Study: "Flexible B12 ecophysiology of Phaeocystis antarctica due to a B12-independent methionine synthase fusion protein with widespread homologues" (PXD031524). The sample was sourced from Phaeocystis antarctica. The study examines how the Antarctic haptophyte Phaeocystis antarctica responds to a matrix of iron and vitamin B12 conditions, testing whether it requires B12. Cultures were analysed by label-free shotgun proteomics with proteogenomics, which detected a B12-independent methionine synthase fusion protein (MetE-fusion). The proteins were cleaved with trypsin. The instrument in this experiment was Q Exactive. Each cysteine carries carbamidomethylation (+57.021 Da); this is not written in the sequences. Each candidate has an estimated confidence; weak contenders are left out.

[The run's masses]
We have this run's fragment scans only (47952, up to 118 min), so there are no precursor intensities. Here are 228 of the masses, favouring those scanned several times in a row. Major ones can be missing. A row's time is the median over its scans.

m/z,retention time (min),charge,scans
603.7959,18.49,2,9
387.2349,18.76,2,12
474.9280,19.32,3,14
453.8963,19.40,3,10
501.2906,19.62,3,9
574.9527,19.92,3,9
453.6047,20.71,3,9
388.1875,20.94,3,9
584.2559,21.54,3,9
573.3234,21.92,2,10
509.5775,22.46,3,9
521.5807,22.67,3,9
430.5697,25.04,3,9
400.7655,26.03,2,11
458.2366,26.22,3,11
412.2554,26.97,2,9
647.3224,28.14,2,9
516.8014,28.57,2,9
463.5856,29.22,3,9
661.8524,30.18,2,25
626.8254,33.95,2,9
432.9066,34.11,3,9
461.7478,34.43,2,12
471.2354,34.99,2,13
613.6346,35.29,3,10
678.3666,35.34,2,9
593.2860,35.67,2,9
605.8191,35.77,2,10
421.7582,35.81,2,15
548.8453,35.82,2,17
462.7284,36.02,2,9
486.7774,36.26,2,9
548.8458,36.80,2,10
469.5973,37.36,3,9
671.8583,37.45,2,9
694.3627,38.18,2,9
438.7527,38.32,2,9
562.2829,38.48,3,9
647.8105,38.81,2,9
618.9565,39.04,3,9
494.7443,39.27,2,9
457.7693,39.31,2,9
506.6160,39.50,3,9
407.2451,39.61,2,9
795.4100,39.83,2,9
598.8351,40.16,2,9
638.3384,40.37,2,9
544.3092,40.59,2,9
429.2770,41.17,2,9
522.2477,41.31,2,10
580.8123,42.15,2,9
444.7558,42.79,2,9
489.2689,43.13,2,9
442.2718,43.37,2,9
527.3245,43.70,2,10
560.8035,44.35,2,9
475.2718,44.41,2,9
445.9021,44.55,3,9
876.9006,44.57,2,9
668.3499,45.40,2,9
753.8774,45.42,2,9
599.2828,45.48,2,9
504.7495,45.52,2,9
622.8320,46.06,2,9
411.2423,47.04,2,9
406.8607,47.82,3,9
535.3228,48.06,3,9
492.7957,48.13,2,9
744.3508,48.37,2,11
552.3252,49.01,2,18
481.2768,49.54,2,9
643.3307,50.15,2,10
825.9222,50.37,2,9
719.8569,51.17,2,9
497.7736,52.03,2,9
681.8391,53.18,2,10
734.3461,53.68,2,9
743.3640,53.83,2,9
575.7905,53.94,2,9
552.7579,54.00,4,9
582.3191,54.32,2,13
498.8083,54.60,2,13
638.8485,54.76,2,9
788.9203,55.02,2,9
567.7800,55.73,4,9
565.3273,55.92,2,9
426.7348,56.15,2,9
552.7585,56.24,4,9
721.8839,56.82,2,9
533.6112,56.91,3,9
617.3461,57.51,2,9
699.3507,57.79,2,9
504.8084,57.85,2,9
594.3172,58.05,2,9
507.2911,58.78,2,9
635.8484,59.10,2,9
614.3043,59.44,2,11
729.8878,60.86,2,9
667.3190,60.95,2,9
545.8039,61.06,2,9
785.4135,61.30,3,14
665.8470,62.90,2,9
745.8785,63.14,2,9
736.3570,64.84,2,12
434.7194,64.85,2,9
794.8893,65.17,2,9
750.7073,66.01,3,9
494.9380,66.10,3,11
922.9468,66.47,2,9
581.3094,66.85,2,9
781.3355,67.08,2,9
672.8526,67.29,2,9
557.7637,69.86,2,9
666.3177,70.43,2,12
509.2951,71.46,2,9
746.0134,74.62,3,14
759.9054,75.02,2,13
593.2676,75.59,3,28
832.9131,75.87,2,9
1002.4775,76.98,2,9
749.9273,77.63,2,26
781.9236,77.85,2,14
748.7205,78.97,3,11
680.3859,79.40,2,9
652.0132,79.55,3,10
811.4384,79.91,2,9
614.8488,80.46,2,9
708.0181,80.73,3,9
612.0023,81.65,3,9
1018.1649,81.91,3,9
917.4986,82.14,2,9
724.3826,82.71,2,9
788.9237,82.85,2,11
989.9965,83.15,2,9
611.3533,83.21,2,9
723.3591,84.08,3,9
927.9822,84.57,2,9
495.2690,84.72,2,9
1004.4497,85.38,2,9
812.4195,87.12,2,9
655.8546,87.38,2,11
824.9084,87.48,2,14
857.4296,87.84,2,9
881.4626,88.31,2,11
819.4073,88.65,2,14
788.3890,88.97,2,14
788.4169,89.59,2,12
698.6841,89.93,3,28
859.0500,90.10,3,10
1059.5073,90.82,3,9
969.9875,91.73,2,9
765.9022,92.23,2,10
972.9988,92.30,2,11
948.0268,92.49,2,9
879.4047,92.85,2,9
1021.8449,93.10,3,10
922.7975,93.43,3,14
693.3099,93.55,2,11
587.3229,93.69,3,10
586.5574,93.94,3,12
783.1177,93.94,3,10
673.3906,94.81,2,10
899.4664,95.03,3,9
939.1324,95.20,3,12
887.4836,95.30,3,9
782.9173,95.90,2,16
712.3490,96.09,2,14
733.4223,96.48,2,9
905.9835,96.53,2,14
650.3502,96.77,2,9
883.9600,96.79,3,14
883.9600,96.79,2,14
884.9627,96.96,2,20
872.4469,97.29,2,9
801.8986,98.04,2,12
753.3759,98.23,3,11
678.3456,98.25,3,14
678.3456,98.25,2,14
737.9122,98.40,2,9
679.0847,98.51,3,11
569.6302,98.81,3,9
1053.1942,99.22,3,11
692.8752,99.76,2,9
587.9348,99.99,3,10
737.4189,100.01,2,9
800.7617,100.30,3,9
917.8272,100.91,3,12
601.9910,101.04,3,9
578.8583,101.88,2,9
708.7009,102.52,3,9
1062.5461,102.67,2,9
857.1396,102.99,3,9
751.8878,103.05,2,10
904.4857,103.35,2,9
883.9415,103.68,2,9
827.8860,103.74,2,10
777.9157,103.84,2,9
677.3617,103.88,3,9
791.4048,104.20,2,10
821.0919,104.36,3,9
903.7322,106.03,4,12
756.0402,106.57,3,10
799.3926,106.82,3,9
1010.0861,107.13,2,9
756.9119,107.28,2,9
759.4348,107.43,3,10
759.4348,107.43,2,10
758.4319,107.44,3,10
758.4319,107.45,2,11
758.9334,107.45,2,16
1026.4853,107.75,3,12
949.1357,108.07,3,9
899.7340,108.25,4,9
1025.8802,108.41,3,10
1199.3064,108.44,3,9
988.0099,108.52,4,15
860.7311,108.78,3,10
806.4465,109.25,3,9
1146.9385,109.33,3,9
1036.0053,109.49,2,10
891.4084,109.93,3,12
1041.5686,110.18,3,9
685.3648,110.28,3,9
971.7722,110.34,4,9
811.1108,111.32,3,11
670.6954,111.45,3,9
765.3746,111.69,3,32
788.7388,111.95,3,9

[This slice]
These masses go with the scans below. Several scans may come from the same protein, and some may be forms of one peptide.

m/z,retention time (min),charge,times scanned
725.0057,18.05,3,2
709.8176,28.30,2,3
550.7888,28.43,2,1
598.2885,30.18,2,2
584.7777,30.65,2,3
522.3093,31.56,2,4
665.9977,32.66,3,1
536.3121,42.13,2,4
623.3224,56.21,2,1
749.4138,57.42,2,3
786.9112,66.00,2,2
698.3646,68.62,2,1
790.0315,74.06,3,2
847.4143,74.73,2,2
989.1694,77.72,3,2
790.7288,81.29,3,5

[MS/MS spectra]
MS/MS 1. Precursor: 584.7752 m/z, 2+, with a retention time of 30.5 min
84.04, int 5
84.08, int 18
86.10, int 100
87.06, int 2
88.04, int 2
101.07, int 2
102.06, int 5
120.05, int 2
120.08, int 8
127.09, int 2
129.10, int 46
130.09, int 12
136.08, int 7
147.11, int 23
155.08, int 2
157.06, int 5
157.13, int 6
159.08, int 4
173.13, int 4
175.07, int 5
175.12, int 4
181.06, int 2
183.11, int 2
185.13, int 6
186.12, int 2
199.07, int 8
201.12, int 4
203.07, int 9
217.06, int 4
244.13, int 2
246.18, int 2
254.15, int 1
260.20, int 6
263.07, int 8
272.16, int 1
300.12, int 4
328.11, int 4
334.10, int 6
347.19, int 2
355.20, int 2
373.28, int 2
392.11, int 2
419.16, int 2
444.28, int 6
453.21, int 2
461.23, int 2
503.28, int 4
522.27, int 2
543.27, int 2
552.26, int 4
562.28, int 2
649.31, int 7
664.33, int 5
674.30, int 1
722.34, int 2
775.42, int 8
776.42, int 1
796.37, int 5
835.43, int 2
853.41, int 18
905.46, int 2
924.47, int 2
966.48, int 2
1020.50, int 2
Ranking:
  SDIGFSTNAEK 0.99
Protein: Uncharacterized protein (PANT1444_LOCUS20483, A0A7S0I4K4)
Peak labels: y1 (147.11) | y3 (347.19) | y4 (461.23) | y5 (562.28) | y6 (649.31) | y7 (796.37) | y8 (853.41) | y9 (966.48) | b2 (203.07) | y1-18 (129.10) | y1-17 (130.09) | a2 (175.07) | immonium E-18 (84.04) | immonium K-17 (84.08) | immonium L/I (86.10) | immonium N (87.06) | immonium D (88.04) | immonium E (102.06) | immonium F (120.08)

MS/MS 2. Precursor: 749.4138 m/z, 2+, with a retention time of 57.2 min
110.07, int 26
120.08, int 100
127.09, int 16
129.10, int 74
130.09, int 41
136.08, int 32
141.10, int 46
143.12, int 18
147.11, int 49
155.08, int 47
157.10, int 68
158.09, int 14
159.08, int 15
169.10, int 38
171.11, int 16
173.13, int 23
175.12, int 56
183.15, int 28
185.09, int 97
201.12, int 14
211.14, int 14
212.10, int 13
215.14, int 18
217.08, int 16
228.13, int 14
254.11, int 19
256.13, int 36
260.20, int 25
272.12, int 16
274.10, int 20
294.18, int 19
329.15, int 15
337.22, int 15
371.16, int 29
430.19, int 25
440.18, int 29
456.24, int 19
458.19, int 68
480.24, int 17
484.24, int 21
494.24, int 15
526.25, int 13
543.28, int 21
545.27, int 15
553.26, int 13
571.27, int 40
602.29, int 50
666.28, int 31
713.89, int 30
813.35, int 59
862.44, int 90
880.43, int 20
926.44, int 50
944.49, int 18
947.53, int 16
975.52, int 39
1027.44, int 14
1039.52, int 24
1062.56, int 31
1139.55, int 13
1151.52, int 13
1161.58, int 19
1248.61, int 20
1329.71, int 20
Ranking:
  APGPIDTESTGIVIK 0.99
Protein: Tim44-like domain-containing protein (PANT1444_LOCUS4196, A0A7S0HDP5)
Peak labels: y1 (147.11) | y2 (260.20) | y9 (947.53) | y10 (1062.56) | y13 (1329.71) | y14^2 (713.89) | b2 (169.10) | b12 (1139.55) | y1-18 (129.10) | y1-17 (130.09) | a2 (141.10)
Further peaks fit a co-eluting peptide: SPSGEIIFGGETM(ox)R (2+), giving y1 (175.12) | b2 (185.09) | b3 (272.12) | b4 (329.15) | b5 (458.19) | b6 (571.27) | y6 (666.28) | y7 (813.35) | y8 (926.44) | y9 (1039.52)

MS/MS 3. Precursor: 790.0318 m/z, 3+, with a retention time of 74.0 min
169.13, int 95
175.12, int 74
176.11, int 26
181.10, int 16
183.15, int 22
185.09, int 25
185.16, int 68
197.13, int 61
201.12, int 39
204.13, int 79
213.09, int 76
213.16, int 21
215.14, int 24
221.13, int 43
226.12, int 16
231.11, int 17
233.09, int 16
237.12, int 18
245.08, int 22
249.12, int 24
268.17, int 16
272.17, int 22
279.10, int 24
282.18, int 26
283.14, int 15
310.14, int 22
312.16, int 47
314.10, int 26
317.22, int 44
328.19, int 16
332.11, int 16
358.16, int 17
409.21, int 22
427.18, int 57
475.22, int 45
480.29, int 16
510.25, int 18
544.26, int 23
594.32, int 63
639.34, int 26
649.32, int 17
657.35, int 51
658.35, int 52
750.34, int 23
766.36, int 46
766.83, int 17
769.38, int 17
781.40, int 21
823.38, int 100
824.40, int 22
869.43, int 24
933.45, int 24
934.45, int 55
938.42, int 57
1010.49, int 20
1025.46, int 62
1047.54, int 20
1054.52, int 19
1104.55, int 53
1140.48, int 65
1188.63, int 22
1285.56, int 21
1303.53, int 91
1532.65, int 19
Ranking:
  VLDESLPDPVYDSDGGDGGYLGK 0.99
Protein: Uncharacterized protein (PANT1444_LOCUS20483, A0A7S0I4K4)
Peak labels: y2 (204.13) | y3 (317.22) | y4 (480.29) | y6 (594.32) | y8 (766.36) | y9 (823.38) | y10 (938.42) | y11 (1025.46) | y12 (1140.48) | y13 (1303.53) | y15^2 (750.34) | b2 (213.16) | b3 (328.19) | b5 (544.26) | b6 (657.35) | b8 (869.43) | b6-18 (639.34) | b10-18 (1047.54) | a2 (185.16) | int. PDP (310.14) | int. DPV (312.16) | int. DES-18 (314.10) | int. DES (332.11) | int. LDE (358.16) | int. DPVY (475.22)

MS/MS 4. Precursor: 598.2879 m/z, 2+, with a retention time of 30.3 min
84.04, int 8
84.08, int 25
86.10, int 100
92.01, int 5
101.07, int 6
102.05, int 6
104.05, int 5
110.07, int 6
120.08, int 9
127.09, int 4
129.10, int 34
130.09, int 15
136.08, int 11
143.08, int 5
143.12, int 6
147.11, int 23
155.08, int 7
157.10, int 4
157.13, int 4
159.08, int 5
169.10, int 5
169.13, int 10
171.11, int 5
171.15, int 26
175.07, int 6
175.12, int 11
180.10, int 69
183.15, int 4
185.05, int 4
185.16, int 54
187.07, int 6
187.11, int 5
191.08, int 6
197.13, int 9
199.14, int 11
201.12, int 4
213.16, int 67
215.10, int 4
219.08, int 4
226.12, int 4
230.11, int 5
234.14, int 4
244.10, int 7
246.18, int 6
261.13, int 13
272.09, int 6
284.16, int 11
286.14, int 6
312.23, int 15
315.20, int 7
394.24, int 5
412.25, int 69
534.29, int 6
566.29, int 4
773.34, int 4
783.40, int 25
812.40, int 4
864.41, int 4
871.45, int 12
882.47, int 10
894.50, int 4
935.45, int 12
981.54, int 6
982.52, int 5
Ranking:
  LM(ox)ADM(ox)ENLVK 0.90
Protein: Tim44-like domain-containing protein (PANT1444_LOCUS4196, A0A7S0HDP5)
Peak labels: y1 (147.11) | y2 (246.18) | y7 (864.41) | y8 (935.45) | b2 (261.13) | y1-18 (129.10) | y1-17 (130.09) | y8-64 (871.45) | b2-64 (197.13) | precursor-64^2 (566.29) | immonium E-18 (84.04) | immonium K-17 (84.08) | immonium L/I (86.10) | immonium E (102.05) | immonium M (104.05)

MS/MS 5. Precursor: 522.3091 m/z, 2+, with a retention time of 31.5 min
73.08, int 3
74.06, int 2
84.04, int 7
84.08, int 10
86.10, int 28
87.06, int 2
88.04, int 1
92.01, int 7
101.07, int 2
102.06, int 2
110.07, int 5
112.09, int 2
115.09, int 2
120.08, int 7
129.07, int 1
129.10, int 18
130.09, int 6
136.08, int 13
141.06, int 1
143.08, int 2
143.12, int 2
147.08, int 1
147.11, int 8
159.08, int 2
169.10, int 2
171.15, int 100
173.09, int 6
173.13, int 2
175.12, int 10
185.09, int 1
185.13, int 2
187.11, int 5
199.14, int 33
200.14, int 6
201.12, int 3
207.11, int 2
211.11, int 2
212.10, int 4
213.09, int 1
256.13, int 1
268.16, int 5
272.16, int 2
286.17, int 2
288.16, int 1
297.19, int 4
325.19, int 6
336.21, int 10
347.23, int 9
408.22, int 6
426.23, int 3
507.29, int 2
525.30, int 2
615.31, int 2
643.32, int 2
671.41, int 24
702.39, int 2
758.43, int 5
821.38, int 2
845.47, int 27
Ranking:
  VVSSPGGLTVK 0.98
Protein: Large ribosomal subunit protein uL15/eL18 domain-containing protein (PANT1444_LOCUS17886, A0A7S0HXP0)
Peak labels: y1 (147.11) | y3 (347.23) | y7 (671.41) | y7^2 (336.21) | y9 (845.47) | b2 (199.14) | b3 (286.17) | y1-18 (129.10) | y1-17 (130.09) | b3-18 (268.16) | a2 (171.15) | int. VS-18 (169.10) | int. TV-28 (173.13) | int. SP (185.09) | int. VS (187.11) | int. TV (201.12) | int. PGG (212.10) | int. GLT (272.16) | int. PGGL (325.19) | int. PGGLT (426.23) | int. PGGLTV (525.30) | immonium T (74.06) | immonium K-17 (84.08) | immonium L/I (86.10)

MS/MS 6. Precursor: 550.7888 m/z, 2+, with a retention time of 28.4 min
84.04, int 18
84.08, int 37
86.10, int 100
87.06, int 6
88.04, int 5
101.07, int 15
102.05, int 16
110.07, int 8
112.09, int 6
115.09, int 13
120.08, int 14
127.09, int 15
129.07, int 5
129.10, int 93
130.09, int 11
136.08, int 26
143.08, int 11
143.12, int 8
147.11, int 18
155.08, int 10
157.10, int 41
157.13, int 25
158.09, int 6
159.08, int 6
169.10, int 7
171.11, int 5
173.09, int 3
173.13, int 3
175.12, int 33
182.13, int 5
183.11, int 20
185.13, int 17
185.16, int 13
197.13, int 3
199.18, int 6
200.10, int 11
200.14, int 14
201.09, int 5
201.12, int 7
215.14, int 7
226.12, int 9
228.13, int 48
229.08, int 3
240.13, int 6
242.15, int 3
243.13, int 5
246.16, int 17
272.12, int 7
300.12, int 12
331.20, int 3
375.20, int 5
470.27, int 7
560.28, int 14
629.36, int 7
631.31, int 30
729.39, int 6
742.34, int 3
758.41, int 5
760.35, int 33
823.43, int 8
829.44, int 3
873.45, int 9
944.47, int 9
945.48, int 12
Ranking:
  GVALEAANEAR 0.99
Protein: Uncharacterized protein (PANT1444_LOCUS16488, A0A7S0HRE9)
Peak labels: y1 (175.12) | y2 (246.16) | y3 (375.20) | y5 (560.28) | y6 (631.31) | y7 (760.35) | y8 (873.45) | y9 (944.47) | b2 (157.10) | b3 (228.13) | y1-17 (158.09) | y7-18 (742.34) | a2 (129.10) | a3 (200.14) | int. AA-28 (115.09) | int. AA (143.08) | int. VA-28 (143.12) | int. AL-28 (157.13) | int. VA (171.11) | int. EA-28 (173.09) | int. AL (185.13) | int. EA (201.09) | int. LE-28 (215.14) | int. LE (243.13) | int. EAA (272.12) | immonium E-18 (84.04) | immonium L/I (86.10) | immonium N (87.06) | immonium E (102.05) | immonium R-17 (112.09)

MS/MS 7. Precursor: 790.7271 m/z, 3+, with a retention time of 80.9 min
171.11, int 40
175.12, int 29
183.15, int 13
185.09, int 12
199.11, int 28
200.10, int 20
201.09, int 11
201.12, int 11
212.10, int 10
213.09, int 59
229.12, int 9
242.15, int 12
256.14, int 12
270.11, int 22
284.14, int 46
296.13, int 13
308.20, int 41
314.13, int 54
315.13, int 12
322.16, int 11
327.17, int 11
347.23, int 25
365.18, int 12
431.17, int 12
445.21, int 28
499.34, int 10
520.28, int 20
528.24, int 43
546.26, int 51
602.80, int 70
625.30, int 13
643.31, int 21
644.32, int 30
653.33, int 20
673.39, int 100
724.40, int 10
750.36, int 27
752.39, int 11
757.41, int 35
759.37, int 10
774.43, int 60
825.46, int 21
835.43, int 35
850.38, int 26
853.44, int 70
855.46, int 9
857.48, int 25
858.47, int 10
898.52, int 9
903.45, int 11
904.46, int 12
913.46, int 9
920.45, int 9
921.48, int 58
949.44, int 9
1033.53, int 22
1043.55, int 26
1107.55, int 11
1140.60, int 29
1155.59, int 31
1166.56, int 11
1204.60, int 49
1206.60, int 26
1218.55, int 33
Ranking:
  TPPSYPPIPDTPWM(ox)TPTQSLK 0.99
Protein: Ubiquitin-like domain-containing protein (PANT1444_LOCUS358, A0A7S0H5B8)
Peak labels: y3 (347.23) | y6 (673.39) | y7 (774.43) | y8 (921.48) | y9 (1107.55) | y10 (1204.60) | y10^2 (602.80) | y11^2 (653.33) | y13^2 (759.37) | b2 (199.11) | b5 (546.26) | b6 (643.31) | b8 (853.44) | b11 (1166.56) | y7-17 (757.41) | y8-64 (857.48) | y8-18 (903.45) | y9-64 (1043.55) | y10-64 (1140.60) | y11-18^2 (644.32) | y13-18^2 (750.36) | b4-18 (365.18) | b5-18 (528.24) | b6-18 (625.30) | b8-18 (835.43) | a2 (171.11) | int. PS (185.09) | int. SL (201.12) | int. PD (213.09) | int. PW-28 (256.14) | int. PW (284.14) | int. PDT-18 (296.13) | int. PPI (308.20) | int. PDT (314.13) | int. PTQ (327.17) | int. PWM(ox) (431.17) | int. PPSY (445.21) | int. PPIPD (520.28) | y8-18 13C (904.46)

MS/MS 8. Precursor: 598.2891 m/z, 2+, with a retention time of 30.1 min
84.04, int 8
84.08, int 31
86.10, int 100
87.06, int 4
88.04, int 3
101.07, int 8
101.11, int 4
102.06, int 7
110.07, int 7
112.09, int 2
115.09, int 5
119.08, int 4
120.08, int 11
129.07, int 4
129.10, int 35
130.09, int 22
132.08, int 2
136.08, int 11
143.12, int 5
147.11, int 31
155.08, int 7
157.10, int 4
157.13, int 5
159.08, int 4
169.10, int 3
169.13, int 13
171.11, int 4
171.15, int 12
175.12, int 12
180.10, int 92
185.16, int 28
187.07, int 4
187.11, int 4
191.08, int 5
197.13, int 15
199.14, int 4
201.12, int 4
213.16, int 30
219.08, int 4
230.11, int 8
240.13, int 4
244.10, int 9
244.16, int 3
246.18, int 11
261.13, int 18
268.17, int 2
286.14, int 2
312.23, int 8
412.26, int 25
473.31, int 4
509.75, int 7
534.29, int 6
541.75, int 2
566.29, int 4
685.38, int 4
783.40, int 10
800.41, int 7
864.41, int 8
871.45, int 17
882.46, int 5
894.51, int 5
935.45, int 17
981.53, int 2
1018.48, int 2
Same precursor as scan 4 and at about the same time. Recurring here: scan 4's b2, y1, y2, y7 and y8.
Ranking:
  LM(ox)ADM(ox)ENLVK 0.99
Protein: Tim44-like domain-containing protein (PANT1444_LOCUS4196, A0A7S0HDP5)
Peak labels: y1 (147.11) | y2 (246.18) | y4 (473.31) | y7 (864.41) | y8 (935.45) | y9^2 (541.75) | b2 (261.13) | y1-18 (129.10) | y1-17 (130.09) | y6-64 (685.38) | y7-64 (800.41) | y8-64 (871.45) | y9-64 (1018.48) | y9-64^2 (509.75) | b2-64 (197.13) | b3-64 (268.17) | precursor-64^2 (566.29) | immonium E-18 (84.04) | immonium K-17 (84.08) | immonium L/I (86.10) | immonium N (87.06) | immonium D (88.04) | immonium K (101.11) | immonium E (102.06)

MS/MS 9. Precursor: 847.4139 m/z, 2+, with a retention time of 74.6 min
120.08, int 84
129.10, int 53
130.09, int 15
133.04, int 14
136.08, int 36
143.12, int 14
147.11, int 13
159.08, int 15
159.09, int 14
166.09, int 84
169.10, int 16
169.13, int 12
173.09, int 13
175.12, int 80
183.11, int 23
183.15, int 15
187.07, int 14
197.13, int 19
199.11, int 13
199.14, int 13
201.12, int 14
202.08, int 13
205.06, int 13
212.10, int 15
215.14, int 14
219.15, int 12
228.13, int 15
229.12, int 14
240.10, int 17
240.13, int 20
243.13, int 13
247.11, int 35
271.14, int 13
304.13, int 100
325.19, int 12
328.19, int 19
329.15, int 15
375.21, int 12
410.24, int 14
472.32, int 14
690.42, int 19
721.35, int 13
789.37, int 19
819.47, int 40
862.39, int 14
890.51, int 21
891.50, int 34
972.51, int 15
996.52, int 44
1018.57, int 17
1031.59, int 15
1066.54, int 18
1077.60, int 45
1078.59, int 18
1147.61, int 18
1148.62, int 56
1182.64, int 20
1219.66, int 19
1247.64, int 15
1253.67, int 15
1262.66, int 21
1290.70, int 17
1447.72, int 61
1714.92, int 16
Ranking:
  VM(ox)GENEQAEAFALLR 0.99
Protein: Tim44-like domain-containing protein (PANT1444_LOCUS4196, A0A7S0HDP5)
Peak labels: y1 (175.12) | y4 (472.32) | y6 (690.42) | y7 (819.47) | y7^2 (410.24) | y8 (890.51) | y9 (1018.57) | y10 (1147.61) | y13 (1447.72) | b2 (247.11) | b3 (304.13) | y14-17^2 (789.37) | b2-64 (183.11) | b3-64 (240.13) | int. EQA (329.15) | immonium F (120.08)

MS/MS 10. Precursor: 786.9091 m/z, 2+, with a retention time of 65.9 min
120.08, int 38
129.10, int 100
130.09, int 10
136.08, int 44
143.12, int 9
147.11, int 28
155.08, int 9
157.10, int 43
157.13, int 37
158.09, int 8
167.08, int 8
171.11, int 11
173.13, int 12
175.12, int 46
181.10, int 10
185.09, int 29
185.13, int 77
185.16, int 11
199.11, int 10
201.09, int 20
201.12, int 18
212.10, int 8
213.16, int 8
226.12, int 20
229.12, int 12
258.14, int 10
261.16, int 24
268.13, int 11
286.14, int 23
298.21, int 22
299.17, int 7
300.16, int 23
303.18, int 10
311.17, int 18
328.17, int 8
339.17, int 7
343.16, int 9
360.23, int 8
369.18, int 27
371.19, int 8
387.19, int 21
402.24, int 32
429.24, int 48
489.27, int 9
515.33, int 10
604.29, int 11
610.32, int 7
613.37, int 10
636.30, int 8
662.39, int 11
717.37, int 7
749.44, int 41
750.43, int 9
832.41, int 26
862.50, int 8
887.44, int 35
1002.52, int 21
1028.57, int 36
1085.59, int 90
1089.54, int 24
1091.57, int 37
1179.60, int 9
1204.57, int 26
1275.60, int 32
Ranking:
  IAIADSGIDLDEVNK 0.99
Protein: Nodulation protein E (PANT1444_LOCUS19973, A0A7S0I3E9)
Peak labels: y1 (147.11) | y2 (261.16) | y3 (360.23) | y4 (489.27) | y5 (604.29) | y6 (717.37) | y7 (832.41) | y10 (1089.54) | y11 (1204.57) | y12 (1275.60) | b2 (185.13) | b3 (298.21) | y1-18 (129.10) | y1-17 (130.09) | b7-18 (610.32) | a2 (157.13) | int. SGI (258.14) | int. GID (286.14) | int. IAD (300.16) | int. EVN (343.16) | int. AIAD (371.19) | int. IADS (387.19)

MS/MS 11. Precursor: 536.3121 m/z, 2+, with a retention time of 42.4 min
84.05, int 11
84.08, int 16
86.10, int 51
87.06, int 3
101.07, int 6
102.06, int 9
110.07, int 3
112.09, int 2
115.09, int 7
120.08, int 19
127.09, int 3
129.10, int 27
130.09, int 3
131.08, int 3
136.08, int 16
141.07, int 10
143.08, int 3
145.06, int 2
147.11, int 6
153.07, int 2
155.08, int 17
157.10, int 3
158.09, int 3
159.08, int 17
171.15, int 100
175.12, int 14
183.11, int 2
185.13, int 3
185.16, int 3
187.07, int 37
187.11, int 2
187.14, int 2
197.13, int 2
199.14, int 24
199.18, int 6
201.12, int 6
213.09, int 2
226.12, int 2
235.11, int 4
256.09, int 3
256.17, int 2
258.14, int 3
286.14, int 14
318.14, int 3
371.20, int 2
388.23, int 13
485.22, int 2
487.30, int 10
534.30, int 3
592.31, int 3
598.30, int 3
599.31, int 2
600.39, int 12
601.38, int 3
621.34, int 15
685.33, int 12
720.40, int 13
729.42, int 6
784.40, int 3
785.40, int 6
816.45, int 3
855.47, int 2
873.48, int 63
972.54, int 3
Ranking: no reliable match

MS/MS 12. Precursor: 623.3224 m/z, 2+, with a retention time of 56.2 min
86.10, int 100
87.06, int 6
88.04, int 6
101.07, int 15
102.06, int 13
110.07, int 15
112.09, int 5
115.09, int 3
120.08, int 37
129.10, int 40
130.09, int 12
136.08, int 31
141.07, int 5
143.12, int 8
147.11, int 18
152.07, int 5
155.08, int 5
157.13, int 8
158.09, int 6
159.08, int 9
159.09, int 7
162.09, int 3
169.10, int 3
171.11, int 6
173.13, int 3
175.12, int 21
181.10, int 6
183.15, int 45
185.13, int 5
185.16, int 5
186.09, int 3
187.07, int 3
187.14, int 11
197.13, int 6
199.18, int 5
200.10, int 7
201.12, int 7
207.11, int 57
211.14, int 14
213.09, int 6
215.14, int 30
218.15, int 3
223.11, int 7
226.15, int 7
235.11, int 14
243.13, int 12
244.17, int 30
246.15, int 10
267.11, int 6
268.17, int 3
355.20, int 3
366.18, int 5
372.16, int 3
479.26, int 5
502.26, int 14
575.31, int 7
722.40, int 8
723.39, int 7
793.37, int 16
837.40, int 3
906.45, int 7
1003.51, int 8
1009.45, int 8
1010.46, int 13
Ranking:
  LEPLGEESFPK 0.99
Protein: Uncharacterized protein (PANT1444_LOCUS11641, A0A7S0EPU3)
Peak labels: y1 (147.11) | y2 (244.17) | y7 (793.37) | y8 (906.45) | y9 (1003.51) | y9^2 (502.26) | b2 (243.13) | y1-18 (129.10) | y1-17 (130.09) | y2-18 (226.15) | b8-18 (837.40) | a2 (215.14) | int. PLG (268.17) | immonium L/I (86.10) | immonium E (102.06) | immonium F (120.08)

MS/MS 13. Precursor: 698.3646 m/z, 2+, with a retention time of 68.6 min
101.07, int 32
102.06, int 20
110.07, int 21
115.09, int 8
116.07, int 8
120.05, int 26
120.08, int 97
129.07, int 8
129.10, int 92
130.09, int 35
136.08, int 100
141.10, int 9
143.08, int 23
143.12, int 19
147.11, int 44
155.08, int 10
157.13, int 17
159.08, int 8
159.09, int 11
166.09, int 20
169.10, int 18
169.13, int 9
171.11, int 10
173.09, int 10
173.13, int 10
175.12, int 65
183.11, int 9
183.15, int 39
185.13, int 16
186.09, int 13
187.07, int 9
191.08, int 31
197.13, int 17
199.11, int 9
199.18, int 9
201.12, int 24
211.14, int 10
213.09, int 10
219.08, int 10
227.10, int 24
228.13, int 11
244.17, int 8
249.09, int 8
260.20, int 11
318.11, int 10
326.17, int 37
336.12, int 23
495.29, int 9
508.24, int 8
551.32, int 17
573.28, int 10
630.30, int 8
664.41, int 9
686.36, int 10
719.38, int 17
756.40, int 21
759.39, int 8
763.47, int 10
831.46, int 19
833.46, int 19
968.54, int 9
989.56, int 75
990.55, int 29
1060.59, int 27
Ranking:
  STM(ox)APEVLGAYLK 0.99
Protein: Tim44-like domain-containing protein (PANT1444_LOCUS4196, A0A7S0HDP5)
Peak labels: y1 (147.11) | y2 (260.20) | y5 (551.32) | y6 (664.41) | y7 (763.47) | y9 (989.56) | y9^2 (495.29) | y10 (1060.59) | b3 (336.12) | y1-18 (129.10) | y1-17 (130.09) | b3-18 (318.11) | int. PEV (326.17) | immonium E (102.06) | immonium Y (136.08)

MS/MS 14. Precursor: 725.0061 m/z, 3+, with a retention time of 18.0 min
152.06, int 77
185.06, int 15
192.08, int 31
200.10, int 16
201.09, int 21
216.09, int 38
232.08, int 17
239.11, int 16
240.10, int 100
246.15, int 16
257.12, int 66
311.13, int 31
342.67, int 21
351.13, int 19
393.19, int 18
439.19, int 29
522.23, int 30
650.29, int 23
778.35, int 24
Ranking:
  QQAEVQAQQQQQQQEM(ox)AR 0.90
Protein: GYF domain-containing protein (PANT1444_LOCUS14090, A0A7S0EWD5)
Peak labels: y2 (246.15) | y3 (393.19) | y4 (522.23) | y5 (650.29) | y6 (778.35) | b2 (257.12) | b2-18 (239.11) | b2-17 (240.10) | b3-17 (311.13) | b4-18 (439.19) | int. QA (200.10) | int. AE (201.09)

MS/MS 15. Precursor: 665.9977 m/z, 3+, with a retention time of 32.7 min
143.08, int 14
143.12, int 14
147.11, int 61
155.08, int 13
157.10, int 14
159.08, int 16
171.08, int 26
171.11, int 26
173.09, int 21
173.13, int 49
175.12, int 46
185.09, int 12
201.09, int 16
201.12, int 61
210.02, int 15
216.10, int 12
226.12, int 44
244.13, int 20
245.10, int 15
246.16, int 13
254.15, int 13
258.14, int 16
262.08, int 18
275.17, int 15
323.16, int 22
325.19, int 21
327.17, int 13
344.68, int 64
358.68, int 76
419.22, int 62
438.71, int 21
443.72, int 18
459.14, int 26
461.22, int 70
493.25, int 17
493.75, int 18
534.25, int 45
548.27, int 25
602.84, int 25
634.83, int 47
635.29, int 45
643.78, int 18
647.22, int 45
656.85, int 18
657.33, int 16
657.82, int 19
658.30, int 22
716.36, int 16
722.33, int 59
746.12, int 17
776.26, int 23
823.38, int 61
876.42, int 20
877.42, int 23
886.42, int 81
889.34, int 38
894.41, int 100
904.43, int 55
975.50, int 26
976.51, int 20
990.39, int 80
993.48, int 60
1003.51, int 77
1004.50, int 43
Ranking:
  FRPM(ox)PASTVVATSTDGSQK 0.99
Protein: Signal peptidase complex subunit 2 (PANT1444_LOCUS4873, A0A7S0E8D9)
Peak labels: y1 (147.11) | y2 (275.17) | y4 (419.22) | y5 (534.25) | y6 (635.29) | y7 (722.33) | y8 (823.38) | y9 (894.41) | y10 (993.48) | b4 (548.27) | b5^2 (323.16) | b6 (716.36) | b6^2 (358.68) | b8 (904.43) | b9 (1003.51) | y2-17 (258.14) | y3-17^2 (173.09) | y9-18 (876.42) | y9-18^2 (438.71) | b8-18 (886.42) | b8-18^2 (443.72) | b9-18^2 (493.25) | int. VA-28 (143.12) | int. AS (159.08) | int. VA (171.11) | int. TV-28 (173.13) | int. TV (201.12) | int. SQ (216.10) | int. PM(ox) (245.10) | b9-18^2 13C (493.75)

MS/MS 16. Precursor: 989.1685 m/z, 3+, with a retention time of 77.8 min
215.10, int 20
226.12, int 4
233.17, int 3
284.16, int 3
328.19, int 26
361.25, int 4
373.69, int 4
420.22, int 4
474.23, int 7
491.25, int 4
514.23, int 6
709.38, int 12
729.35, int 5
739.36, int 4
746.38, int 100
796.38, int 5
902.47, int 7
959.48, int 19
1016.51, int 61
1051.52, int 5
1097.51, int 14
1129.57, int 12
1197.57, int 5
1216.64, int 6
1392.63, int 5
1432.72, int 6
Ranking:
  DVLVGPGAPM(ox)APTPTLSESLGGGVPTGASASR 0.90
Protein: Uncharacterized protein (PANT1444_LOCUS5723, A0A7S0EB08)
Peak labels: y4 (420.22) | y5 (491.25) | y8 (746.38) | y8^2 (373.69) | y10 (902.47) | y11 (959.48) | y12 (1016.51) | y14 (1216.64) | y16 (1432.72) | b2 (215.10) | b3 (328.19) | b8 (709.38) | y5-17 (474.23) | y8-17 (729.35) | int. PGA (226.12) | int. PM(ox)APT (514.23)

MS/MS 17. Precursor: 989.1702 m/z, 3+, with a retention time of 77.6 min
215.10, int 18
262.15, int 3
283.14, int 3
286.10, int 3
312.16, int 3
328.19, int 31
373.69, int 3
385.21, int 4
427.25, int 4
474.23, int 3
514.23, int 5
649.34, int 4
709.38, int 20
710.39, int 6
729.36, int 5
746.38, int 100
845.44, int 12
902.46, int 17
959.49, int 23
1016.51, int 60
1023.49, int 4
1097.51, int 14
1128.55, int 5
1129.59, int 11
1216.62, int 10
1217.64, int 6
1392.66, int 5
The same precursor as scan 16 and at about the same time. Recurring here: that scan's b3, b8, y8, y8^2, y10, y11, y12 and y14.
Ranking:
  DVLVGPGAPM(ox)APTPTLSESLGGGVPTGASASR 0.90
Protein: Uncharacterized protein (PANT1444_LOCUS5723, A0A7S0EB08)
Peak labels: y2 (262.15) | y8 (746.38) | y8^2 (373.69) | y9 (845.44) | y10 (902.46) | y11 (959.49) | y12 (1016.51) | y13 (1129.59) | y14 (1216.62) | b2 (215.10) | b3 (328.19) | b4 (427.25) | b8 (709.38) | y5-17 (474.23) | y8-17 (729.36) | int. GPGA (283.14) | int. PM(ox)APT (514.23)

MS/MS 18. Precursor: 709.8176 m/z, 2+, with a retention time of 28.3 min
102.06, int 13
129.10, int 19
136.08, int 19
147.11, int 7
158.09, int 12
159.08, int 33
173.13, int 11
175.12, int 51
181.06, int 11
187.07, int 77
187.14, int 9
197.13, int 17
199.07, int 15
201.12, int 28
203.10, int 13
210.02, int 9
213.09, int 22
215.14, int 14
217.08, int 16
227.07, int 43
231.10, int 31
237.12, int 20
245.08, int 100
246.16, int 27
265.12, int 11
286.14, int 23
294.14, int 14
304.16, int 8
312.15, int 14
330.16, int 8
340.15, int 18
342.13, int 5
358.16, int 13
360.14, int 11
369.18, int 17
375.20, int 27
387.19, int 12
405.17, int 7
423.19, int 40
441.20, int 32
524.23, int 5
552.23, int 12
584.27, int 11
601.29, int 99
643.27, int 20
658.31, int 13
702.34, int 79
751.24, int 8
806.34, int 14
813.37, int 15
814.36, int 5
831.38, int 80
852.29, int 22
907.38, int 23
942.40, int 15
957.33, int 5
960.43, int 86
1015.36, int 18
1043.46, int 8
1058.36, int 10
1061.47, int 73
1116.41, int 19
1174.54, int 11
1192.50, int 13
Ranking:
  EDLTEETPEAER 0.99
Protein: Tim44-like domain-containing protein (PANT1444_LOCUS4196, A0A7S0HDP5)
Peak labels: y1 (175.12) | y2 (304.16) | y3 (375.20) | y5 (601.29) | y6 (702.34) | y7 (831.38) | y8 (960.43) | y9 (1061.47) | b2 (245.08) | b3 (358.16) | y1-17 (158.09) | y5-17 (584.27) | y7-18 (813.37) | y7-17 (814.36) | y9-18 (1043.46) | b2-18 (227.07) | b3-18 (340.15) | b4-18 (441.20) | a1 (102.06) | a2 (217.08) | a3 (330.16) | int. LT-28 (187.14) | int. LT-18 (197.13) | int. TE-28 (203.10) | int. TE-18 (213.09) | int. LT (215.14) | int. TE (231.10) | int. TEE-18 (342.13) | int. TEE (360.14)

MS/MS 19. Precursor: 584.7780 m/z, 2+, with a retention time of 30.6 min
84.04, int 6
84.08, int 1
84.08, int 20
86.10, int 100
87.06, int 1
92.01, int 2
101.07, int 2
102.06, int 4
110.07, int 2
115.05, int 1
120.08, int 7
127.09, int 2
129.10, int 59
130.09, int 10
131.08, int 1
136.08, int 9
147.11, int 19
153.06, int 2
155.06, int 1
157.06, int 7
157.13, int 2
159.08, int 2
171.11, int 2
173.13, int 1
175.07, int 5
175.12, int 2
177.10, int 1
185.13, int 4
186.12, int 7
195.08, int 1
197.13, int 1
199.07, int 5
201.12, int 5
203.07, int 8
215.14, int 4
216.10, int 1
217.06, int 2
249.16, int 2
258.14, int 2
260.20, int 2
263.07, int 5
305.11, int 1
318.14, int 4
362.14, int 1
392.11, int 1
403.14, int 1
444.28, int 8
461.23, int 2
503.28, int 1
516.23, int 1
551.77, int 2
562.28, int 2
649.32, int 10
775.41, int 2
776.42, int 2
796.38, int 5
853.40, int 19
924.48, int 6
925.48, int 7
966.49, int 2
The same precursor as scan 1 and at about the same time. The peaks in common include that scan's b2, y1, y4, y5, y6, y7, y8 and y9.
Ranking:
  SDIGFSTNAEK 0.99
Protein: Uncharacterized protein (PANT1444_LOCUS20483, A0A7S0I4K4)
Peak labels: y1 (147.11) | y4 (461.23) | y5 (562.28) | y6 (649.32) | y7 (796.38) | y8 (853.40) | y9 (966.49) | b2 (203.07) | y1-18 (129.10) | y1-17 (130.09) | y2-18 (258.14) | a2 (175.07) | int. IG (171.11) | int. TN (216.10) | immonium E-18 (84.04) | immonium K-17 (84.08) | immonium L/I (86.10) | immonium N (87.06) | immonium E (102.06) | immonium F (120.08)

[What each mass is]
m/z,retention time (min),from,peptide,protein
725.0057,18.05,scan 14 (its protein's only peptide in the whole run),QQAEVQAQQQQQQQEM(ox)AR,GYF domain-containing protein (A0A7S0EWD5) (rests on one peptide)
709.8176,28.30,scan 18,EDLTEETPEAER,Tim44-like domain-containing protein (A0A7S0HDP5)
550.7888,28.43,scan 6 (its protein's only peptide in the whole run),GVALEAANEAR,Uncharacterized protein (A0A7S0HRE9) (rests on one peptide)
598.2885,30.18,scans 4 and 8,LM(ox)ADM(ox)ENLVK,Tim44-like domain-containing protein (A0A7S0HDP5)
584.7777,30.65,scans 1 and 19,SDIGFSTNAEK,Uncharacterized protein (A0A7S0I4K4)
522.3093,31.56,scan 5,VVSSPGGLTVK,Large ribosomal subunit protein uL15/eL18 domain-containing protein (A0A7S0HXP0)
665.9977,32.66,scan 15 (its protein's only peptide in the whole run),FRPM(ox)PASTVVATSTDGSQK,Signal peptidase complex subunit 2 (A0A7S0E8D9) (rests on one peptide)
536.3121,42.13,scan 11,unknown,-
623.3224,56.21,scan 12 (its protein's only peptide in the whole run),LEPLGEESFPK,Uncharacterized protein (A0A7S0EPU3) (rests on one peptide)
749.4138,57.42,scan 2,APGPIDTESTGIVIK,Tim44-like domain-containing protein (A0A7S0HDP5)
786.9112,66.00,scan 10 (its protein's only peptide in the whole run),IAIADSGIDLDEVNK,Nodulation protein E (A0A7S0I3E9) (rests on one peptide)
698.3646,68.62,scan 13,STM(ox)APEVLGAYLK,Tim44-like domain-containing protein (A0A7S0HDP5)
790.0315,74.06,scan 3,VLDESLPDPVYDSDGGDGGYLGK,Uncharacterized protein (A0A7S0I4K4)
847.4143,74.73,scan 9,VM(ox)GENEQAEAFALLR,Tim44-like domain-containing protein (A0A7S0HDP5)
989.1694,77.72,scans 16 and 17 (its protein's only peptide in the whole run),DVLVGPGAPM(ox)APTPTLSESLGGGVPTGASASR,Uncharacterized protein (A0A7S0EB08) (rests on one peptide)
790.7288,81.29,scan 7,TPPSYPPIPDTPWM(ox)TPTQSLK,Ubiquitin-like domain-containing protein (A0A7S0H5B8)

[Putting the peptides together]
- Scans 1, 3 and 19: 2 peptides of Uncharacterized protein (PANT1444_LOCUS20483, A0A7S0I4K4). These scans cover residues 65-98 of its 172 residues.
- Scans 2, 4, 8, 9, 13 and 18: 5 peptides of Tim44-like domain-containing protein (PANT1444_LOCUS4196, A0A7S0HDP5). These scans cover residues 60-69, 86-100, 139-153, 170-182 and 279-290 of its 305 residues.